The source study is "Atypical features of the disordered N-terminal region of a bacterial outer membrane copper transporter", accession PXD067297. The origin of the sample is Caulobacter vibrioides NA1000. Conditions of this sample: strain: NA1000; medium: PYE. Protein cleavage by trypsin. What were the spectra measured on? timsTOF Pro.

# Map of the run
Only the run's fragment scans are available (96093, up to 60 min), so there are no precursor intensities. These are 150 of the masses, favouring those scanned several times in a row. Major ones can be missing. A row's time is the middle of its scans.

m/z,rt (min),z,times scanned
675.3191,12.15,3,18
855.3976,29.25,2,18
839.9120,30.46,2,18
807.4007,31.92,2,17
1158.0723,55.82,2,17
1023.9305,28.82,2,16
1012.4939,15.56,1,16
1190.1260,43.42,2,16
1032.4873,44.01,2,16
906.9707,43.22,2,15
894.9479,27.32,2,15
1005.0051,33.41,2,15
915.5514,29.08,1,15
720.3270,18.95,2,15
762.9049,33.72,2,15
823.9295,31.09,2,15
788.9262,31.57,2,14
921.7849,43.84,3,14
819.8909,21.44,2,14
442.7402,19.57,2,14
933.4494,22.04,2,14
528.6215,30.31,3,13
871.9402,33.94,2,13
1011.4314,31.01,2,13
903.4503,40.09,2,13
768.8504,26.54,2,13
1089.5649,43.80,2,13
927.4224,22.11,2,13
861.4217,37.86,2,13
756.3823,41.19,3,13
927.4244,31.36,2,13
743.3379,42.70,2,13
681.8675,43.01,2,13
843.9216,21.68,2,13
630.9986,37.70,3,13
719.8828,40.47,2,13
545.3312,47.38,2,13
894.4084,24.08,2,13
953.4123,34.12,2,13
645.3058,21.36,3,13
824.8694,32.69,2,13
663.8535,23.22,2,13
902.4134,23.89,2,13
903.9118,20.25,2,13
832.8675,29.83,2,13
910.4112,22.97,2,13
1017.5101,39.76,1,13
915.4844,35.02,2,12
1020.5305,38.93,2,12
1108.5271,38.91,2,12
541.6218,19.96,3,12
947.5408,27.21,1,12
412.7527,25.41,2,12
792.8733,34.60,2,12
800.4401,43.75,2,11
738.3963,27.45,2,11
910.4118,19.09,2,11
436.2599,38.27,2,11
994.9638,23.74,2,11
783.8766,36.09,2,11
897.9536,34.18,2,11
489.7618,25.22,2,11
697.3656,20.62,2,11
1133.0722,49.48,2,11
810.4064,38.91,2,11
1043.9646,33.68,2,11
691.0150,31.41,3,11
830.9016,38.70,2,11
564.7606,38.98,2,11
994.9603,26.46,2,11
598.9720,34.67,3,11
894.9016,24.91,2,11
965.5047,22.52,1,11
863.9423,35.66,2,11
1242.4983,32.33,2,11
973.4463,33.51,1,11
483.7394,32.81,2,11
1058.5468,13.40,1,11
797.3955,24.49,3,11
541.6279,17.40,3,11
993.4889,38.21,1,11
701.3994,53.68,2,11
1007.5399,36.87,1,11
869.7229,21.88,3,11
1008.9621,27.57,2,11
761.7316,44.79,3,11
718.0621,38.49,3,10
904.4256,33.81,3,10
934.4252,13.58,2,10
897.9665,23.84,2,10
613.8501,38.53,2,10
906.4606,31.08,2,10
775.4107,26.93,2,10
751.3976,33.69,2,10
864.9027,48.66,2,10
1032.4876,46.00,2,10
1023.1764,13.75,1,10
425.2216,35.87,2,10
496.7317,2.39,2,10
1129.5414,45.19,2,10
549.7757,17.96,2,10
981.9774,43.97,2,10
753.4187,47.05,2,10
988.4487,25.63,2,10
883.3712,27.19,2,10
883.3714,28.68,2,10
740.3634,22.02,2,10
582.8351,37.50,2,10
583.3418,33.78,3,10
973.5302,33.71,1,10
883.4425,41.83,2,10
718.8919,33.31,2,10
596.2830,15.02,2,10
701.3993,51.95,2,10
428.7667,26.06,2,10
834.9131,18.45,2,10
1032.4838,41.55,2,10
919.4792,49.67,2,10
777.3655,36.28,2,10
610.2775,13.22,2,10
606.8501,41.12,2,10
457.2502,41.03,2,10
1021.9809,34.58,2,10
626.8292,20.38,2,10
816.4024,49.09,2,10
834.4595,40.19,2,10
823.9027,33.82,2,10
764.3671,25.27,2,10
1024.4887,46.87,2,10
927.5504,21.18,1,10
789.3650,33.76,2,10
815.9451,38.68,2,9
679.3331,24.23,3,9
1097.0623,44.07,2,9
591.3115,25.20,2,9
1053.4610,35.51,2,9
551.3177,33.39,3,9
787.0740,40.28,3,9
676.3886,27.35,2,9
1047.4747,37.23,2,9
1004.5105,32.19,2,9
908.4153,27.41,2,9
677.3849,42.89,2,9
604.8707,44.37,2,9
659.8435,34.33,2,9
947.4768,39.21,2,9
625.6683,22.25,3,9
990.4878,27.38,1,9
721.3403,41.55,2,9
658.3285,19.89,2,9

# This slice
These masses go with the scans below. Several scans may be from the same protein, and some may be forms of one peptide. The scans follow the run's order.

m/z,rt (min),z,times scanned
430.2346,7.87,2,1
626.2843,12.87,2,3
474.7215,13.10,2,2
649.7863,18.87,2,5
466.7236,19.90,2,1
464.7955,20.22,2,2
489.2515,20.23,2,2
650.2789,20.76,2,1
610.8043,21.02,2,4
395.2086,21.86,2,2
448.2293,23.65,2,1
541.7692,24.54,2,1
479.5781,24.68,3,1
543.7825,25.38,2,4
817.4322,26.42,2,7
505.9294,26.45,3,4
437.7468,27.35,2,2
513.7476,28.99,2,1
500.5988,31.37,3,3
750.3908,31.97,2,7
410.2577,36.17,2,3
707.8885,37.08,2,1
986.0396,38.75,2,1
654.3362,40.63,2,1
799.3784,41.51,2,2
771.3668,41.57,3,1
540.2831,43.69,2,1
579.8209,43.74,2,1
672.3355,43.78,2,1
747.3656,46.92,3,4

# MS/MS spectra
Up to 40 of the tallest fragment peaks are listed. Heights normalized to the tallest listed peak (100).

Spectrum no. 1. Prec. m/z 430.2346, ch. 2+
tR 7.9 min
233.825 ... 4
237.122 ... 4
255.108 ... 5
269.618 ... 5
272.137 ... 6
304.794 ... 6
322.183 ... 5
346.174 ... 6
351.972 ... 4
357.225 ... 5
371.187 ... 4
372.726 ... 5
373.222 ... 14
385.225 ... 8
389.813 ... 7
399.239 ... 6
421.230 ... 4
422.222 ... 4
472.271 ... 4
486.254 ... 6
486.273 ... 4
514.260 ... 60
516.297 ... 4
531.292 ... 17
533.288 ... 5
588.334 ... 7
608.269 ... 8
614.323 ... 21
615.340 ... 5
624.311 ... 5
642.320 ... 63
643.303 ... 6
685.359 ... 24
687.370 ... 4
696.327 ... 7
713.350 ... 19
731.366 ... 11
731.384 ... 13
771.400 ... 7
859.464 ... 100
ID: DRIEQAK
How sure: about even, 50%
Other possibilities: DRLEQAK (about even, 50%)
These differ only by I and L, which have the same mass.
Annotated peaks (top candidate): 859.46 (p); 642.32 (b5); 514.26 (b4); 685.36 (a6); 614.32 (a5); 713.35 (b6); 385.23 (b3); 588.33 (y5); 696.33 (b6-NH3); 272.14 (b2); 357.23 (a3); 372.73 (y6²⁺); 255.11 (b2-NH3); 624.31 (b5-H2O); 421.23 (p-H2O²⁺)

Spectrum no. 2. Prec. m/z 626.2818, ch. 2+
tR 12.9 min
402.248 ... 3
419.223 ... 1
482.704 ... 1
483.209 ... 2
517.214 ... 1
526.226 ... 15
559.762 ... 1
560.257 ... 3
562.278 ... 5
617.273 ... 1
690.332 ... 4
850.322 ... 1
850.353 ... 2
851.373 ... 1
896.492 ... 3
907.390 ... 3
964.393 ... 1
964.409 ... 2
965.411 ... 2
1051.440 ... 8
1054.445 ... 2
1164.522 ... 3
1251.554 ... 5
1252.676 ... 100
ID: SLSGGC(cam)QC(cam)GAVR
How sure: almost certain, 99%
Annotated peaks: 526.23 (y10²⁺); 1051.44 (y10); 562.28 (y5); 1251.55 (p); 690.33 (y6); 402.25 (y4); 907.39 (y8); 1164.52 (y11); 965.41 (y9+i); 964.41 (y9); 850.35 (y7); 517.21 (y10-H2O²⁺); 617.27 (p-H2O²⁺); 850.32 (b8); 482.70 (y9²⁺)

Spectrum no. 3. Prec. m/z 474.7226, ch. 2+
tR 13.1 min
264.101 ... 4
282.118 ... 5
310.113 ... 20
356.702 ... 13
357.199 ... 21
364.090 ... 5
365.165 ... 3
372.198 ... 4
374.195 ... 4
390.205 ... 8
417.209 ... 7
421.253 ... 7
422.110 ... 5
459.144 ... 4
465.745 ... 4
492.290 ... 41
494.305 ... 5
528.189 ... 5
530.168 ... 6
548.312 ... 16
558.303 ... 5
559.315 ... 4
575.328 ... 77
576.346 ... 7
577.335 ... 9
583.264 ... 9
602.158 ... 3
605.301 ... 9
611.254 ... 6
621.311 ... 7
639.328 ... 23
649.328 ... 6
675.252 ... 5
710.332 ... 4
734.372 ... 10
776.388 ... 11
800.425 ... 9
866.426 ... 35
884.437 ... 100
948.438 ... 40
ID: DGHM(ox)AFVR
How sure: almost certain, 99%
Annotated peaks: 575.33 (y5-CH4SO); 492.29 (y4); 948.44 (p); 639.33 (y5); 310.11 (b3); 776.39 (y6); 417.21 (y7²⁺); 421.25 (y3); 611.25 (b6-CH4SO); 282.12 (a3); 675.25 (b6); 528.19 (b5)

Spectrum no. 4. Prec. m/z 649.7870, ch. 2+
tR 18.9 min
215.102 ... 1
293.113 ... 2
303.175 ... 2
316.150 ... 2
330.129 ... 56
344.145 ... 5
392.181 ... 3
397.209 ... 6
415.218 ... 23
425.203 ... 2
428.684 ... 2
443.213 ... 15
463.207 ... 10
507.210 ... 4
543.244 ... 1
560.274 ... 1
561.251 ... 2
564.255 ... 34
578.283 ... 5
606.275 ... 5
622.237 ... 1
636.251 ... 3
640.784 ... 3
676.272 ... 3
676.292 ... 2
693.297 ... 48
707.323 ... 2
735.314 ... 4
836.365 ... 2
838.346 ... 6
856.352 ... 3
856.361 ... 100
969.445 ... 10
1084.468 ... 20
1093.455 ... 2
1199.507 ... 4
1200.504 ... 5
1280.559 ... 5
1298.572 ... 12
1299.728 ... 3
ID: VDDIYETC(cam)QR
How sure: almost certain, 99%
Annotated peaks: 856.36 (y6); 330.13 (b3); 693.30 (y5); 564.26 (y4); 415.22 (a4); 1084.47 (y8); 443.21 (b4); 1298.57 (p); 463.21 (y3); 969.45 (y7); 838.35 (y6-H2O); 606.28 (b5); 344.15 (int(DDI)); 1200.50 (y9+i); 578.28 (a5); 735.31 (b6); 507.21 (int(DDIY)); 1199.51 (y9); 640.78 (p-H2O²⁺); 676.27 (y5-NH3); 392.18 (int(DIY)); 303.18 (y2); 836.37 (b7); 428.68 (y6²⁺); 707.32 (a6); 425.20 (b4-H2O); 293.11 (int(YE)); 215.10 (b2)

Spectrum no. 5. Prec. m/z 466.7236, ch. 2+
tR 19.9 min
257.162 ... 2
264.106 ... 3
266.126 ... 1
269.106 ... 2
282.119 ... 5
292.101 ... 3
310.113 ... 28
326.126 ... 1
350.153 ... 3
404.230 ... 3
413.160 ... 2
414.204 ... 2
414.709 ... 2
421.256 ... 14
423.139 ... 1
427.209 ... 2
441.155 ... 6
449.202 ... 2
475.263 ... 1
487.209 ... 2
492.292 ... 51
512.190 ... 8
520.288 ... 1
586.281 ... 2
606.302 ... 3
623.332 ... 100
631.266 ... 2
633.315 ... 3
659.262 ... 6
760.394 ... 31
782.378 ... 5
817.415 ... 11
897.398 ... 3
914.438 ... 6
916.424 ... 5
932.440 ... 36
Against scan 3, this peptide measures about 16.00 Da lighter. Recurring here: scan 3's b3, y3 and y4. Moved by the same mass: that scan's b5 to 512.19, b6 to 659.26, y5 to 623.33, y6 to 760.39.
ID: DGHMAFVR
How sure: almost certain, 99%
Annotated peaks: 623.33 (y5); 492.29 (y4); 932.44 (p); 760.39 (y6); 310.11 (b3); 421.26 (y3); 817.42 (y7); 512.19 (b5); 441.16 (b4); 659.26 (b6); 282.12 (a3); 404.23 (y3-NH3); 292.10 (b3-H2O); 606.30 (y5-NH3); 350.15 (int(MAF)); 487.21 (int(HMAF)); 257.16 (y2-NH3); 413.16 (a4); 269.11 (int(HM)); 631.27 (a6); 423.14 (b4-H2O); 475.26 (y4-NH3); 326.13 (int(GHM))

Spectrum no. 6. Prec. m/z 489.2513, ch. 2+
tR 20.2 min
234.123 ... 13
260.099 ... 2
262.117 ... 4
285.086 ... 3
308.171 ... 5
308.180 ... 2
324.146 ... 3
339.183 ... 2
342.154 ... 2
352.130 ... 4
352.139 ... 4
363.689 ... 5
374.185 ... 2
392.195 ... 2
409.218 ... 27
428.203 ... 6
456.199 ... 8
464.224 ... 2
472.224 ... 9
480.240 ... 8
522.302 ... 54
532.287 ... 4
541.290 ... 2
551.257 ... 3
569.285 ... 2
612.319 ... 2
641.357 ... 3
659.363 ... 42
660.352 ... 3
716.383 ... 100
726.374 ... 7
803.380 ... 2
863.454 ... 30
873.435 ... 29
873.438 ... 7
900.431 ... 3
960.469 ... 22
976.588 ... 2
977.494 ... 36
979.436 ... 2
ID: NFGHLAYR
How sure: almost certain, 99%
Annotated peaks: 716.38 (y6); 522.30 (y4); 659.36 (y5); 977.49 (p); 863.45 (y7); 409.22 (y3); 234.12 (a2); 480.24 (p-H2O²⁺); 456.20 (b4); 428.20 (a4); 308.17 (int(GHL)); 262.12 (b2); 803.38 (b7); 392.20 (y3-NH3); 541.29 (a5); 569.29 (b5); 342.15 (int(FGH))

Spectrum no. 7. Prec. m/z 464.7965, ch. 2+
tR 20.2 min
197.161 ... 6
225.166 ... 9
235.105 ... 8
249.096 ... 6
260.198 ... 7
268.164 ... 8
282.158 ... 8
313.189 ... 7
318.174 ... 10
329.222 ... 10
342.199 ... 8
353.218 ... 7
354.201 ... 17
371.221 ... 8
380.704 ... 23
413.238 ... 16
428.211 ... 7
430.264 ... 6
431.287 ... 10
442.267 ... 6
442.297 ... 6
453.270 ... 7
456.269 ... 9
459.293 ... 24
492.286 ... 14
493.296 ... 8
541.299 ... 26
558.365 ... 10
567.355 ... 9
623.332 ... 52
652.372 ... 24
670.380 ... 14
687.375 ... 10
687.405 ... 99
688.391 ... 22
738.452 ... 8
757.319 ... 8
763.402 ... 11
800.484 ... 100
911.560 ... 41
ID: KLEAARLK
How sure: highly likely, 90%
Annotated peaks: 800.48 (y7); 687.41 (y6); 652.37 (b6-NH3); 354.20 (b3-NH3); 670.38 (y6-NH3); 558.37 (y5); 371.22 (b3); 260.20 (y2); 353.22 (b3-H2O); 442.27 (b4)

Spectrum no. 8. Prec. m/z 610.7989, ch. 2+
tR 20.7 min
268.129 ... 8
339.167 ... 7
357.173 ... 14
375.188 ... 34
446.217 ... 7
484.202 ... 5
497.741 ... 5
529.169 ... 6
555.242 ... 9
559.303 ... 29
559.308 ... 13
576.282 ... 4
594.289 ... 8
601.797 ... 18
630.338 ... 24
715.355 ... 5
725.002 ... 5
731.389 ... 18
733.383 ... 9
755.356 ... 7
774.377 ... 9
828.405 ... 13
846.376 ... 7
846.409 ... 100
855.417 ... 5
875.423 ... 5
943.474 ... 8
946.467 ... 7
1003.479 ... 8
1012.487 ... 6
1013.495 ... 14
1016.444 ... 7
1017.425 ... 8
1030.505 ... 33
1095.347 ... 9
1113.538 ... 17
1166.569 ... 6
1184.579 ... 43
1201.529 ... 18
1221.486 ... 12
ID: RASMIATDPSTA
How sure: almost certain, 99%
Annotated peaks: 846.41 (b8); 375.19 (y4); 1030.51 (b10); 559.30 (b5); 630.34 (b6); 731.39 (b7); 601.80 (p-H2O²⁺); 1113.54 (b11-H2O); 357.17 (y4-H2O); 828.41 (b8-H2O); 943.47 (b9); 446.22 (b4); 1012.49 (b10-H2O)

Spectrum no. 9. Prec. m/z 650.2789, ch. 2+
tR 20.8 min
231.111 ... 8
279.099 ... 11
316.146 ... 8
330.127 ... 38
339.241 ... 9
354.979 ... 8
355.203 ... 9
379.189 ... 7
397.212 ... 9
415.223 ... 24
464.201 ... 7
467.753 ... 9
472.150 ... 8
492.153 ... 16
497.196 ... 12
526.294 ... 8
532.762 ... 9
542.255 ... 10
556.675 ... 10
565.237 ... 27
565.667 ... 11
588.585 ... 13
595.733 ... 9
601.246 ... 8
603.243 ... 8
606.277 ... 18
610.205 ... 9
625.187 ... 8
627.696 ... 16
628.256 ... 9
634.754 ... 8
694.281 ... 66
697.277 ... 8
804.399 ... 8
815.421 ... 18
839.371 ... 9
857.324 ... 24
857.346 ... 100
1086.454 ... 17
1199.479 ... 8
Compared with scan 4, the neutral mass is about 0.98 Da heavier. Shared peaks include scan 4's b3 and b5. Moved by the same mass: scan 4's y4 to 565.24, y5 to 694.28, y6 to 857.35.
ID: VDDIYETC(cam)Q(deam)R
How sure: almost certain, 98%
Annotated peaks: 857.35 (y6); 694.28 (y5); 330.13 (b3); 565.24 (y4); 606.28 (b5)

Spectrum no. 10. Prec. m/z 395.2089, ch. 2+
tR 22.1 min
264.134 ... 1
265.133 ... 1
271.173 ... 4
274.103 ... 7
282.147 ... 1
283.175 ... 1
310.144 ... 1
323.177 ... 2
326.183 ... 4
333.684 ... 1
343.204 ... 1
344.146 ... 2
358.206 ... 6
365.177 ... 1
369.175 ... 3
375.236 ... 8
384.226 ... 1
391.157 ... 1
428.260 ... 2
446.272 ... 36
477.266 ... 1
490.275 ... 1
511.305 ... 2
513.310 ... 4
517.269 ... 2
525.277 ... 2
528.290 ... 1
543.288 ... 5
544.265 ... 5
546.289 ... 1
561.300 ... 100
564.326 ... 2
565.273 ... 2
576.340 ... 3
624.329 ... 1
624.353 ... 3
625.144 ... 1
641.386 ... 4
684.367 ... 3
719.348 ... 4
ID: DLDASLR
How sure: highly likely, 85%
Annotated peaks: 561.30 (y5); 446.27 (y4); 375.24 (y3); 274.10 (int(DAS)); 358.21 (y3-NH3); 544.27 (y5-NH3); 543.29 (y5-H2O); 271.17 (y2-NH3); 344.15 (b3); 428.26 (y4-H2O)

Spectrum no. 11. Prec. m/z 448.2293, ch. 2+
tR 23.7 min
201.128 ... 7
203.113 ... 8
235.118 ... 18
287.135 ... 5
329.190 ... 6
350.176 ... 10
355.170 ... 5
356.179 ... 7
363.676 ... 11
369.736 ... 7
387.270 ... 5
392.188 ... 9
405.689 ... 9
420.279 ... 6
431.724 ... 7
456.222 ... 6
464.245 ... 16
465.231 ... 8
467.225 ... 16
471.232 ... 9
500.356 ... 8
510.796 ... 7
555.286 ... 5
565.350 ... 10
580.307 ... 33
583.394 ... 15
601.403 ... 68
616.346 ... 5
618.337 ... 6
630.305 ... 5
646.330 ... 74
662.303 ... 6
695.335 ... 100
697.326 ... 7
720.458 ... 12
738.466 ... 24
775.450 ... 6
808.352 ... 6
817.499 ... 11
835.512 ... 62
ID: SIDIYER
How sure: more likely than not, 75%
Annotated peaks: 695.34 (y5); 580.31 (y4); 467.23 (y3); 287.14 (y2-NH3)
Probably co-isolated: QLMHPHTLIVR [z=3] - 387.27 (y3); 500.36 (y4); 601.40 (y5); 738.47 (y6); 835.51 (y7)

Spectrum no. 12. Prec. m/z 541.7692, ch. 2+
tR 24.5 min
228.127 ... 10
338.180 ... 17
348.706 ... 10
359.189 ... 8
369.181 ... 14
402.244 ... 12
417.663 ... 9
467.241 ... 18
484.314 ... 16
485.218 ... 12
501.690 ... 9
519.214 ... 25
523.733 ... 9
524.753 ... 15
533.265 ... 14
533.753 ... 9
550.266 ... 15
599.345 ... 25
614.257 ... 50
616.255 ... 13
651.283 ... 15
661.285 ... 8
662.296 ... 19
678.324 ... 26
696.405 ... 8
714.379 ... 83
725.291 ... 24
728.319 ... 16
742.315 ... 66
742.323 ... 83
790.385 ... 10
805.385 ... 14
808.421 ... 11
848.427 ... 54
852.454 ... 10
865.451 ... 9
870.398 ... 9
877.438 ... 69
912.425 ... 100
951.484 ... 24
ID: GLGLQEM(ox)YR
How sure: almost certain, 99%
Annotated peaks: 912.43 (y7); 742.32 (y5); 848.43 (y7-CH4SO); 614.26 (y4); 725.29 (y5-NH3); 338.18 (y2); 728.32 (b7-NH3); 485.22 (y3)

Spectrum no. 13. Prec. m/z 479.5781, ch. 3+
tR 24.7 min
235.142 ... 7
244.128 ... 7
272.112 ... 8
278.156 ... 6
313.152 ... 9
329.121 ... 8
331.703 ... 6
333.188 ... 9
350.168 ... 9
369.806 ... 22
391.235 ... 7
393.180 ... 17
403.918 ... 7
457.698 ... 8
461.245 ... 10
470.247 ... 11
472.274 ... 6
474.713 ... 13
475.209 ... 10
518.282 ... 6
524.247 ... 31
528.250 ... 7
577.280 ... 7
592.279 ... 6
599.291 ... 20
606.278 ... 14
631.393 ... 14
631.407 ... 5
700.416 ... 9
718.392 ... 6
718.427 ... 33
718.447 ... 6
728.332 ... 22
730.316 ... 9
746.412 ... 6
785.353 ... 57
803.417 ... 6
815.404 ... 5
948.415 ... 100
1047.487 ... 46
ID: ILYVYGEEHASR
How sure: almost certain, 99%
Annotated peaks: 948.42 (y8); 785.35 (y7); 1047.49 (y9); 524.25 (y9²⁺); 728.33 (y6); 599.29 (y5); 393.18 (y7²⁺); 474.71 (y8²⁺); 470.25 (y4); 333.19 (y3)

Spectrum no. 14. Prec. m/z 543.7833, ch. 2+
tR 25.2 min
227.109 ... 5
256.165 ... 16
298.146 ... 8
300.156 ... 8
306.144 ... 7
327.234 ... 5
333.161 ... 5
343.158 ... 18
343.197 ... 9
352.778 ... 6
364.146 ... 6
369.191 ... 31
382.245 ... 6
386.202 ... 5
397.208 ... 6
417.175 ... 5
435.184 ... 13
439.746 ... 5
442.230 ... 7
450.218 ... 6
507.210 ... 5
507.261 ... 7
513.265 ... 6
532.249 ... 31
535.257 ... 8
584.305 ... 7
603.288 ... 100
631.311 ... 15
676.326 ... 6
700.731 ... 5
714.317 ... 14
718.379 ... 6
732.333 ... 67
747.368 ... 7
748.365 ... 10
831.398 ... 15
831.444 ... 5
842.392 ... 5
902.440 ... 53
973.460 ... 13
ID: IAAVEAYAAAH
How sure: almost certain, 99%
Annotated peaks: 603.29 (y6); 732.33 (y7); 902.44 (y9); 369.19 (y4); 532.25 (y5); 256.17 (b3); 831.40 (y8); 714.32 (y7-H2O); 973.46 (y10); 435.18 (int(EAYA)); 298.15 (y3); 300.16 (int(AVE)); 306.14 (int(AYA)); 718.38 (b7)

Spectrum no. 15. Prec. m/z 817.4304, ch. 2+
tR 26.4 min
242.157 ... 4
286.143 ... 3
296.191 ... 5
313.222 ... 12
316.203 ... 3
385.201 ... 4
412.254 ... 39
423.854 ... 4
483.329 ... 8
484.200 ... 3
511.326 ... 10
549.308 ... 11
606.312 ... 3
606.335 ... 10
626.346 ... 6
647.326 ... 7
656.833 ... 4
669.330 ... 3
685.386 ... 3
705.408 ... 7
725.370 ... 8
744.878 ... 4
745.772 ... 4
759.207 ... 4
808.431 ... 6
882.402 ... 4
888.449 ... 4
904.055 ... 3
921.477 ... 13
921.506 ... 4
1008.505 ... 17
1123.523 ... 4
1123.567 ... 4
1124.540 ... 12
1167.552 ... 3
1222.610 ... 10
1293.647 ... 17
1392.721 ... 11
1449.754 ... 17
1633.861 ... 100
ID: LAGVGLDSSEVGHPPAK
How sure: almost certain, 99%
Annotated peaks: 1633.86 (p); 412.25 (y4); 1008.51 (y10); 1293.65 (y13); 1449.75 (y15); 921.48 (y9); 549.31 (y5); 1392.72 (y14); 1222.61 (b13); 511.33 (b6); 606.34 (y6); 725.37 (y15²⁺); 483.33 (a6); 705.41 (y7); 647.33 (y13²⁺); 626.35 (b7); 808.43 (p-H2O²⁺); 1123.52 (y11)

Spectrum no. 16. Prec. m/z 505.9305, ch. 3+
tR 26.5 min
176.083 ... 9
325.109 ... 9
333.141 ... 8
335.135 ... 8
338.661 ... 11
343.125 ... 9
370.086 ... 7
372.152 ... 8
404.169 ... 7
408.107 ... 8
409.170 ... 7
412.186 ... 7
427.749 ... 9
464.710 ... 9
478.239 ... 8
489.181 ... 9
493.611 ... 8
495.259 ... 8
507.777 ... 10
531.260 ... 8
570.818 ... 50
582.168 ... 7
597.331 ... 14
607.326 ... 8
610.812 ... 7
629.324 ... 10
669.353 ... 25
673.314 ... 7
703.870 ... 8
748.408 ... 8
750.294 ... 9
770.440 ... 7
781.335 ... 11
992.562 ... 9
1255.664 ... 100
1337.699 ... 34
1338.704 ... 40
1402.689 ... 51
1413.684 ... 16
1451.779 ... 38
ID: LM(ox)DMGVTINRPPR
How sure: highly likely, 90%
Annotated peaks: 1255.66 (y11); 1402.69 (y12); 570.82 (y10²⁺); 489.18 (b4-H2O); 992.56 (y9-NH3)

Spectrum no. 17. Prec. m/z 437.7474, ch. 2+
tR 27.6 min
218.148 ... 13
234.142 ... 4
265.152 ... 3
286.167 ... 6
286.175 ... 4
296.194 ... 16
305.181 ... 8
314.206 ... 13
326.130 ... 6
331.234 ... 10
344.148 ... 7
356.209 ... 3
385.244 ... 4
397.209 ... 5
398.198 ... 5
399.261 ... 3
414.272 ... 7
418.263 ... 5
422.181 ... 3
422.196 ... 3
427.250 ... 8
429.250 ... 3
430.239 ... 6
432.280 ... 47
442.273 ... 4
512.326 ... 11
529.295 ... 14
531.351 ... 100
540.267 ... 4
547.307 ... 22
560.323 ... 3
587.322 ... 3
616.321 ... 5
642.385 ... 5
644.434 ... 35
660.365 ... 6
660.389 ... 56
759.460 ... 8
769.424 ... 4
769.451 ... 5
ID: DDIVTLAK
How sure: almost certain, 99%
Annotated peaks: 531.35 (y5); 432.28 (y4); 644.43 (y6); 314.21 (y3-NH3); 218.15 (y2); 331.23 (y3); 759.46 (y7); 414.27 (y4-H2O); 344.15 (b3); 326.13 (b3-H2O); 385.24 (int(VTLA)); 286.18 (int(TLA))
Probably co-isolated: NVLELASK [z=2] - 234.14 (y2); 305.18 (y3); 418.26 (y4); 547.31 (y5); 660.39 (y6)

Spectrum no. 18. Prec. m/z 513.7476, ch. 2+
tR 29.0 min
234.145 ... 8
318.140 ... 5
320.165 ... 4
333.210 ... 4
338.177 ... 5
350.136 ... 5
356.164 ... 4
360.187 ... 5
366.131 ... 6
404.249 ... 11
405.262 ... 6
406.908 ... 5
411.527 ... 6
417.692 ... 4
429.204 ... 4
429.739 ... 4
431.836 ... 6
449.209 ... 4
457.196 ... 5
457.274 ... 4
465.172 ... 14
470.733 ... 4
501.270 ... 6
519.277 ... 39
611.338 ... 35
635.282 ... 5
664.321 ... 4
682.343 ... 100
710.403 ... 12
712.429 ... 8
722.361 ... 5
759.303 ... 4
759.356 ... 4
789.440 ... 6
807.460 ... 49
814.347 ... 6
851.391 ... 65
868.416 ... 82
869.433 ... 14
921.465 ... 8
ID: SAWYDAVSK
How sure: almost certain, 99%
Annotated peaks: 682.34 (y6); 868.42 (y7); 851.39 (y7-NH3); 519.28 (y5); 404.25 (y4); 234.15 (y2); 501.27 (y5-H2O); 350.14 (int(YDA)); 664.32 (y6-H2O); 333.21 (y3)

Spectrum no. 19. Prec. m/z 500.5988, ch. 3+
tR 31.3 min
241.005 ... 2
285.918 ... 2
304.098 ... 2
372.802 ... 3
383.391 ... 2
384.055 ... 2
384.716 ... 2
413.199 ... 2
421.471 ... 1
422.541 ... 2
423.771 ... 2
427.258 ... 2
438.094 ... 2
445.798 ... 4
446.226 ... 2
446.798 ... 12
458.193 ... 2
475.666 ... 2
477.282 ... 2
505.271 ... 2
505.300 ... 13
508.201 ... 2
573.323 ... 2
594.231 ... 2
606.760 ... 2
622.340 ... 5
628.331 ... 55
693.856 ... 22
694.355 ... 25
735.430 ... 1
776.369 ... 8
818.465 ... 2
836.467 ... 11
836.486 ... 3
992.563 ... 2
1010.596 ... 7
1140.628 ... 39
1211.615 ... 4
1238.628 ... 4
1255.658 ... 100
ID: LMDMGVTINRPPR
How sure: highly likely, 90%
Annotated peaks: 1255.66 (y11); 628.33 (y11²⁺); 1140.63 (y10); 694.36 (y12²⁺+i); 693.86 (y12²⁺); 505.30 (y9²⁺); 836.47 (y7-NH3); 622.34 (y5-NH3); 1238.63 (y11-NH3); 1211.62 (b11-NH3); 427.26 (y7²⁺); 992.56 (y9-NH3); 304.10 (int(DMG)); 735.43 (y6-NH3)

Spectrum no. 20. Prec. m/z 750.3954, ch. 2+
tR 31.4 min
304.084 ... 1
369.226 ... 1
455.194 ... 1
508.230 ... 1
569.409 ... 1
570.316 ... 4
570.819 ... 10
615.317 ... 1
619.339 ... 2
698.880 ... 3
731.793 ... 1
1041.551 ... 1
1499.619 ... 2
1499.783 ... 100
ID: LMDMGVTINRPPR
How sure: about even, 60%
Annotated peaks: 1499.78 (p); 570.82 (y10²⁺); 619.34 (y11-H2O²⁺); 369.23 (y3)

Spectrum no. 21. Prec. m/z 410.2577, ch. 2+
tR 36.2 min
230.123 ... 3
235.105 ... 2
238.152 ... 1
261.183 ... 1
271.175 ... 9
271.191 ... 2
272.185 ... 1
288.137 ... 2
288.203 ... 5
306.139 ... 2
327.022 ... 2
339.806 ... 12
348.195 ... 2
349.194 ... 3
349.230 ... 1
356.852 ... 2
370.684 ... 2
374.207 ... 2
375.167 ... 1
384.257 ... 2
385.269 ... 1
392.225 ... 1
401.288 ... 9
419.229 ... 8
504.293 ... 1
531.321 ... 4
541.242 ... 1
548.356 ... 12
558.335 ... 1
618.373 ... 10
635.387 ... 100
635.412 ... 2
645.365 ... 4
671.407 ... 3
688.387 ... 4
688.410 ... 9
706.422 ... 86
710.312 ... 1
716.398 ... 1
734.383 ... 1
ID: IASFILR
How sure: almost certain, 99%
Annotated peaks: 635.39 (y5); 706.42 (y6); 548.36 (y4); 688.41 (y6-H2O); 271.18 (y2-NH3); 401.29 (y3); 419.23 (b4); 288.20 (y2); 384.26 (y3-NH3); 235.11 (int(SF))

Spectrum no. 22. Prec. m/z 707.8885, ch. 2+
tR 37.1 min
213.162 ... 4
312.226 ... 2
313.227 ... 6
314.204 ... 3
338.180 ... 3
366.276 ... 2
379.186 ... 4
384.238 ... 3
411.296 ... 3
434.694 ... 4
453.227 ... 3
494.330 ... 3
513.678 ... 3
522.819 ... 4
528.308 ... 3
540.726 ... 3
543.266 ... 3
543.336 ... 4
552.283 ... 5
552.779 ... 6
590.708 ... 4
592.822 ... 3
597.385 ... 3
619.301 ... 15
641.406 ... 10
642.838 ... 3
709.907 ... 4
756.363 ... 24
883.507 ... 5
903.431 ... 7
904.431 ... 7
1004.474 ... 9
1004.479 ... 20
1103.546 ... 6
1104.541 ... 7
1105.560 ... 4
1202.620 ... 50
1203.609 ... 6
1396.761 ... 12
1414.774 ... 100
ID: LVVVTFHSLEDR
How sure: almost certain, 99%
Annotated peaks: 1414.77 (p); 1202.62 (y10); 756.36 (y6); 1004.48 (y8); 619.30 (y5); 641.41 (b6-H2O); 1104.54 (y9+i); 904.43 (y7+i); 903.43 (y7); 1103.55 (y9); 883.51 (b8); 552.28 (y9²⁺); 213.16 (b2); 338.18 (int(HSL)); 411.30 (b4); 543.27 (y9-H2O²⁺); 494.33 (b5-H2O); 642.84 (y11-NH3²⁺); 312.23 (b3)

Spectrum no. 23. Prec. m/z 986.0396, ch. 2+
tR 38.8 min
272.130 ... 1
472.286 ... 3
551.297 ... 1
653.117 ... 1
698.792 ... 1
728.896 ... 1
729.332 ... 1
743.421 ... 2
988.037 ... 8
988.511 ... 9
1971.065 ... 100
ID: AVLPTGASVVAFDRDPTVR
How sure: about even, 60%
Annotated peaks: 1971.07 (p); 472.29 (y4); 743.42 (y6)

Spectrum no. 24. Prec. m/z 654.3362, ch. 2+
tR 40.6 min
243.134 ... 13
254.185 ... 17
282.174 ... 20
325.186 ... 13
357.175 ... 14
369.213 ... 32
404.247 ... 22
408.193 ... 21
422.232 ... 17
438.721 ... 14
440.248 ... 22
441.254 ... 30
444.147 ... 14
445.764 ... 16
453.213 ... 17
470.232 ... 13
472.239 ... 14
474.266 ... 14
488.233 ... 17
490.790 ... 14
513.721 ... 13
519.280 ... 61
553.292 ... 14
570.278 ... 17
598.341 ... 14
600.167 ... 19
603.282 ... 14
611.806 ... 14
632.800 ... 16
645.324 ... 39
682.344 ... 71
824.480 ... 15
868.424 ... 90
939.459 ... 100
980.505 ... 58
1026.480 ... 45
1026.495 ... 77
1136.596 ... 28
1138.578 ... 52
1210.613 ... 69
Compared with scan 18, the neutral mass is about 281.18 Da heavier. Recurring here: scan 18's y4, y5, y6 and y7.
ID: PALSAWYDAVSK
How sure: almost certain, 99%
Annotated peaks: 939.46 (y8); 868.42 (y7); 1026.50 (y9); 682.34 (y6); 1210.61 (y11); 519.28 (y5); 645.32 (p-H2O²⁺); 369.21 (b4); 404.25 (y4); 440.25 (b5); 254.19 (a3); 422.23 (b5-H2O); 470.23 (y8²⁺)

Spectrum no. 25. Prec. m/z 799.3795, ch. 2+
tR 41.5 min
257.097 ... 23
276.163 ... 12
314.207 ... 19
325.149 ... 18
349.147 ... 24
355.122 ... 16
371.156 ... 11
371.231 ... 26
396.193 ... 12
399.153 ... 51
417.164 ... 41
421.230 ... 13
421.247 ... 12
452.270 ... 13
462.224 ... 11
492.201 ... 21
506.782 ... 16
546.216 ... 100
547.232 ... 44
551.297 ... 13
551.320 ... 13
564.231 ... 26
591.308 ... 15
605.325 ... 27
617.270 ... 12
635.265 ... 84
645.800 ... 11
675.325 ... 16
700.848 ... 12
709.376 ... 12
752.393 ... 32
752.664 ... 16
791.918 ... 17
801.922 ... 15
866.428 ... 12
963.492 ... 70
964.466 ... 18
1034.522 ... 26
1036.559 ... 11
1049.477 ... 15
ID: (ac)-TDASFAPSASAEFVR
How sure: highly likely, 90%
Annotated peaks: 546.22 (b5-H2O); 635.27 (b6); 963.49 (y9); 399.15 (b4-H2O); 417.16 (b4); 564.23 (b5); 1034.52 (y10); 591.31 (y11²⁺); 866.43 (y8)

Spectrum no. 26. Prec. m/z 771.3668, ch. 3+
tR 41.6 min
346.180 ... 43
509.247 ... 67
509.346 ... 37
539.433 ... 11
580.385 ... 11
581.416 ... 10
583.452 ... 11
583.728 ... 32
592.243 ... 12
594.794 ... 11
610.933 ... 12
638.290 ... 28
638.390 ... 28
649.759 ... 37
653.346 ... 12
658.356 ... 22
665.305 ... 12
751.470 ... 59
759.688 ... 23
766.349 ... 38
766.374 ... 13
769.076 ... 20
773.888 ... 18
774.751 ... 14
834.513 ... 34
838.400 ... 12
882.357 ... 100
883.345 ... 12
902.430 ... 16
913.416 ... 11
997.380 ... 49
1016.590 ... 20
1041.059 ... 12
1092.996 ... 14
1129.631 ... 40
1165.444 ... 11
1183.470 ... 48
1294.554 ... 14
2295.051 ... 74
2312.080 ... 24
ID: KAPLVELTYNWDDEEYGGGR
How sure: highly likely, 90%
Annotated peaks: 882.36 (y8); 509.25 (y5); 751.47 (b7); 997.38 (y9); 1183.47 (y10); 346.18 (y4); 1129.63 (b10); 509.35 (b5); 834.51 (b8-H2O); 583.73 (y10-NH3²⁺); 638.39 (b6); 638.29 (y6); 2312.08 (p); 658.36 (b11²⁺); 902.43 (b15²⁺); 592.24 (y10²⁺); 1165.44 (y10-H2O)

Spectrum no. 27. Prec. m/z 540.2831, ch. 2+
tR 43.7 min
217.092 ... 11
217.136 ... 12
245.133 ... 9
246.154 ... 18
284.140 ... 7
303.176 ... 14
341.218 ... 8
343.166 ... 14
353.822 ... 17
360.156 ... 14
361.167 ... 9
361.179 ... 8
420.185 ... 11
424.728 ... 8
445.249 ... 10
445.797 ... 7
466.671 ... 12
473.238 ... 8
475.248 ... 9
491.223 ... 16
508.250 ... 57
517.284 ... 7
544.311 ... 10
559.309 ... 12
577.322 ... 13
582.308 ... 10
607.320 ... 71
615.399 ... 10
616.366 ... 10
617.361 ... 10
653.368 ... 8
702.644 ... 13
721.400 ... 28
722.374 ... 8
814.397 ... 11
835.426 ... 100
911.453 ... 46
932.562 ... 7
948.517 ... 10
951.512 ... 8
ID: MIDLVFDAR
How sure: almost certain, 99%
Annotated peaks: 835.43 (y7); 607.32 (y5); 508.25 (y4); 246.15 (y2); 491.22 (y4-NH3); 360.16 (b3); 343.17 (y3-H2O); 217.14 (a2); 445.25 (a4); 948.52 (y8); 245.13 (b2); 361.18 (y3); 473.24 (b4)

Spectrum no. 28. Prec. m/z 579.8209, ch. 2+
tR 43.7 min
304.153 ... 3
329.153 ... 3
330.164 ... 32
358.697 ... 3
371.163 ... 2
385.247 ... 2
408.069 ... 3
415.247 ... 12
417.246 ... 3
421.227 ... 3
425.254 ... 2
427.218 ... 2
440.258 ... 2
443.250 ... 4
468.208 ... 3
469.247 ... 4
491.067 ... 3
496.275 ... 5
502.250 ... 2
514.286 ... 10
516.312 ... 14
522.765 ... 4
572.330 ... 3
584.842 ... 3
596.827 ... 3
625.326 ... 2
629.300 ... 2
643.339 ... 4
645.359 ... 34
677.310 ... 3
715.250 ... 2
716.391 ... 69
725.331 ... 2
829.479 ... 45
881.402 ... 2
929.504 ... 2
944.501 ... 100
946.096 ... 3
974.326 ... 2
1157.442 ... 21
ID: TLDLAEVIER
How sure: almost certain, 99%
Annotated peaks: 944.50 (y8); 716.39 (y6); 829.48 (y7); 645.36 (y5); 330.16 (b3); 516.31 (y4); 415.25 (y7²⁺); 514.29 (b5); 496.28 (b5-H2O); 443.25 (b4); 643.34 (b6); 417.25 (y3); 358.70 (y6²⁺); 625.33 (b6-H2O)

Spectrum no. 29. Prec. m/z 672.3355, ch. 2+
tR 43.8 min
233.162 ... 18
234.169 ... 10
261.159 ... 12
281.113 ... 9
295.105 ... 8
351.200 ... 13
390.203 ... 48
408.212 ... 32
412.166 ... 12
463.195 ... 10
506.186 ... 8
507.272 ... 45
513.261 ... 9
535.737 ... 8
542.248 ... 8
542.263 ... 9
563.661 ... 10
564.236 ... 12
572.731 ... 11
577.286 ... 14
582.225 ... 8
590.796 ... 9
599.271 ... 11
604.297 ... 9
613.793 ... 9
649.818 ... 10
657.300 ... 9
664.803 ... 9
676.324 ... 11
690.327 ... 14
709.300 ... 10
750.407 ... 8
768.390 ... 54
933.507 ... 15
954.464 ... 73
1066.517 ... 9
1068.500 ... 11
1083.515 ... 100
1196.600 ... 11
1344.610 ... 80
ID: FIEWNFVSSSK
How sure: almost certain, 99%
Annotated peaks: 1083.52 (y9); 954.46 (y8); 768.39 (y7); 390.20 (b3); 507.27 (y5); 408.21 (y4); 233.16 (a2); 690.33 (b5); 261.16 (b2); 1196.60 (y10); 542.26 (y9²⁺)

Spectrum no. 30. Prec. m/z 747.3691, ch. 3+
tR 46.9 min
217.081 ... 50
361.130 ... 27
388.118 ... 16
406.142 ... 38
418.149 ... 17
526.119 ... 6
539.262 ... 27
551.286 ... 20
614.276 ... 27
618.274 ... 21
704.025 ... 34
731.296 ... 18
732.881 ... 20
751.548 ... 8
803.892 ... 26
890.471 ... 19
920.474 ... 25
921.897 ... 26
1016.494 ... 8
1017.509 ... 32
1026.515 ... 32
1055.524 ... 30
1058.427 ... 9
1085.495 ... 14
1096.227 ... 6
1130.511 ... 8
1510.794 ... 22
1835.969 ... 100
ID: MGDTGPTAADLVNTLDHAELAK
How sure: about even, 60%
Annotated peaks: 1835.97 (y18); 1017.51 (y20-H2O²⁺); 1026.52 (y20²⁺); 731.30 (b8)

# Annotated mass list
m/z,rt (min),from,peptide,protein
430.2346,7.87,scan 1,DRIEQAK (I or L uncertain),CC_3178
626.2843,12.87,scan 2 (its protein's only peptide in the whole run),SLSGGC(cam)QC(cam)GAVR,Glutathione-dependent formaldehyde-activating enzyme (A0A0H3CE42) (rests on one peptide)
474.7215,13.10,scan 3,DGHM(ox)AFVR,Lactoylglutathione lyase (A0A0H3C7Y0)
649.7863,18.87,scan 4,VDDIYETC(cam)QR,Lactoylglutathione lyase (A0A0H3C7Y0)
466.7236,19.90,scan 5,DGHMAFVR,Lactoylglutathione lyase (A0A0H3C7Y0)
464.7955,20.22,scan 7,KLEAARLK,xseB
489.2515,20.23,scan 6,NFGHLAYR,Lactoylglutathione lyase (A0A0H3C7Y0)
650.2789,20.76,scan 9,VDDIYETC(cam)Q(deam)R,Lactoylglutathione lyase (A0A0H3C7Y0)
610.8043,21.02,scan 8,RASMIATDPSTA,Glutathione S-transferase (A0A0H3C3W1)
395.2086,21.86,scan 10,DLDASLR,Lactoylglutathione lyase (A0A0H3C7Y0)
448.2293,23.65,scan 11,SIDIYER (uncertain),"xseB, if the peptide is right"
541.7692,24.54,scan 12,GLGLQEM(ox)YR,Lactoylglutathione lyase (A0A0H3C7Y0)
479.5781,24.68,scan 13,ILYVYGEEHASR,rsmH
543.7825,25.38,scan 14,IAAVEAYAAAH,CCNA_03284
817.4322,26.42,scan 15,LAGVGLDSSEVGHPPAK,CCNA_03284
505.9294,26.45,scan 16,LM(ox)DMGVTINRPPR,Lactoylglutathione lyase (A0A0H3C7Y0)
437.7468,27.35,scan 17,DDIVTLAK,CCNA_03284
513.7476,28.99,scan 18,SAWYDAVSK,Glutathione S-transferase (A0A0H3C3W1)
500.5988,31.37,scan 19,LMDMGVTINRPPR,Lactoylglutathione lyase (A0A0H3C7Y0)
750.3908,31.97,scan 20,LMDMGVTINRPPR (uncertain),"Lactoylglutathione lyase (A0A0H3C7Y0), if the peptide is right"
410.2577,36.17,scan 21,IASFILR,rsmH
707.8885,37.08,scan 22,LVVVTFHSLEDR,rsmH
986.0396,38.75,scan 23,AVLPTGASVVAFDRDPTVR (uncertain),"rsmH, if the peptide is right"
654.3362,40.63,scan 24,PALSAWYDAVSK,Glutathione S-transferase (A0A0H3C3W1)
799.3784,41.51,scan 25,(ac)-TDASFAPSASAEFVR,CCNA_03284
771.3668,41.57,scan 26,KAPLVELTYNWDDEEYGGGR,Lactoylglutathione lyase (A0A0H3C7Y0)
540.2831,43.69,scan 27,MIDLVFDAR,CC_3178
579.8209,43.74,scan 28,TLDLAEVIER,rsmH
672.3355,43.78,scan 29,FIEWNFVSSSK,CC_3178
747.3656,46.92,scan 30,MGDTGPTAADLVNTLDHAELAK (uncertain),"rsmH, if the peptide is right"

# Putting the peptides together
- Scans 1, 27 and 29: 3 peptides of Pirin-like protein CC_3178 (CC_3178, P58114). These scans cover residues 1-9 and 248-265 of its 288 residues.
- Scans 3, 4, 5, 6, 9, 10, 12, 16, 19 and 26: 7 peptides of Lactoylglutathione lyase (CCNA_01375, A0A0H3C7Y0). These scans cover residues 12-18, 23-31 and 57-115 of its 145 residues. Scan 20 may belong here too.
- Scans 8, 18 and 24: 3 peptides of Glutathione S-transferase (CCNA_00146, A0A0H3C3W1). These scans cover residues 174-197 of its 197 residues.
- Scans 13, 21, 22 and 28: 4 peptides of Ribosomal RNA small subunit methyltransferase H (rsmH, B8H0A2). These scans cover residues 142-153, 155-161, 171-180 and 228-239 of its 311 residues. Scans 23 and 30 may belong here too.
- Scans 14, 15, 17 and 25: 4 peptides of Adenine deaminase (CCNA_03284, B8H3Z4). These scans cover residues 2-16, 170-186, 310-317 and 334-344 of its 344 residues.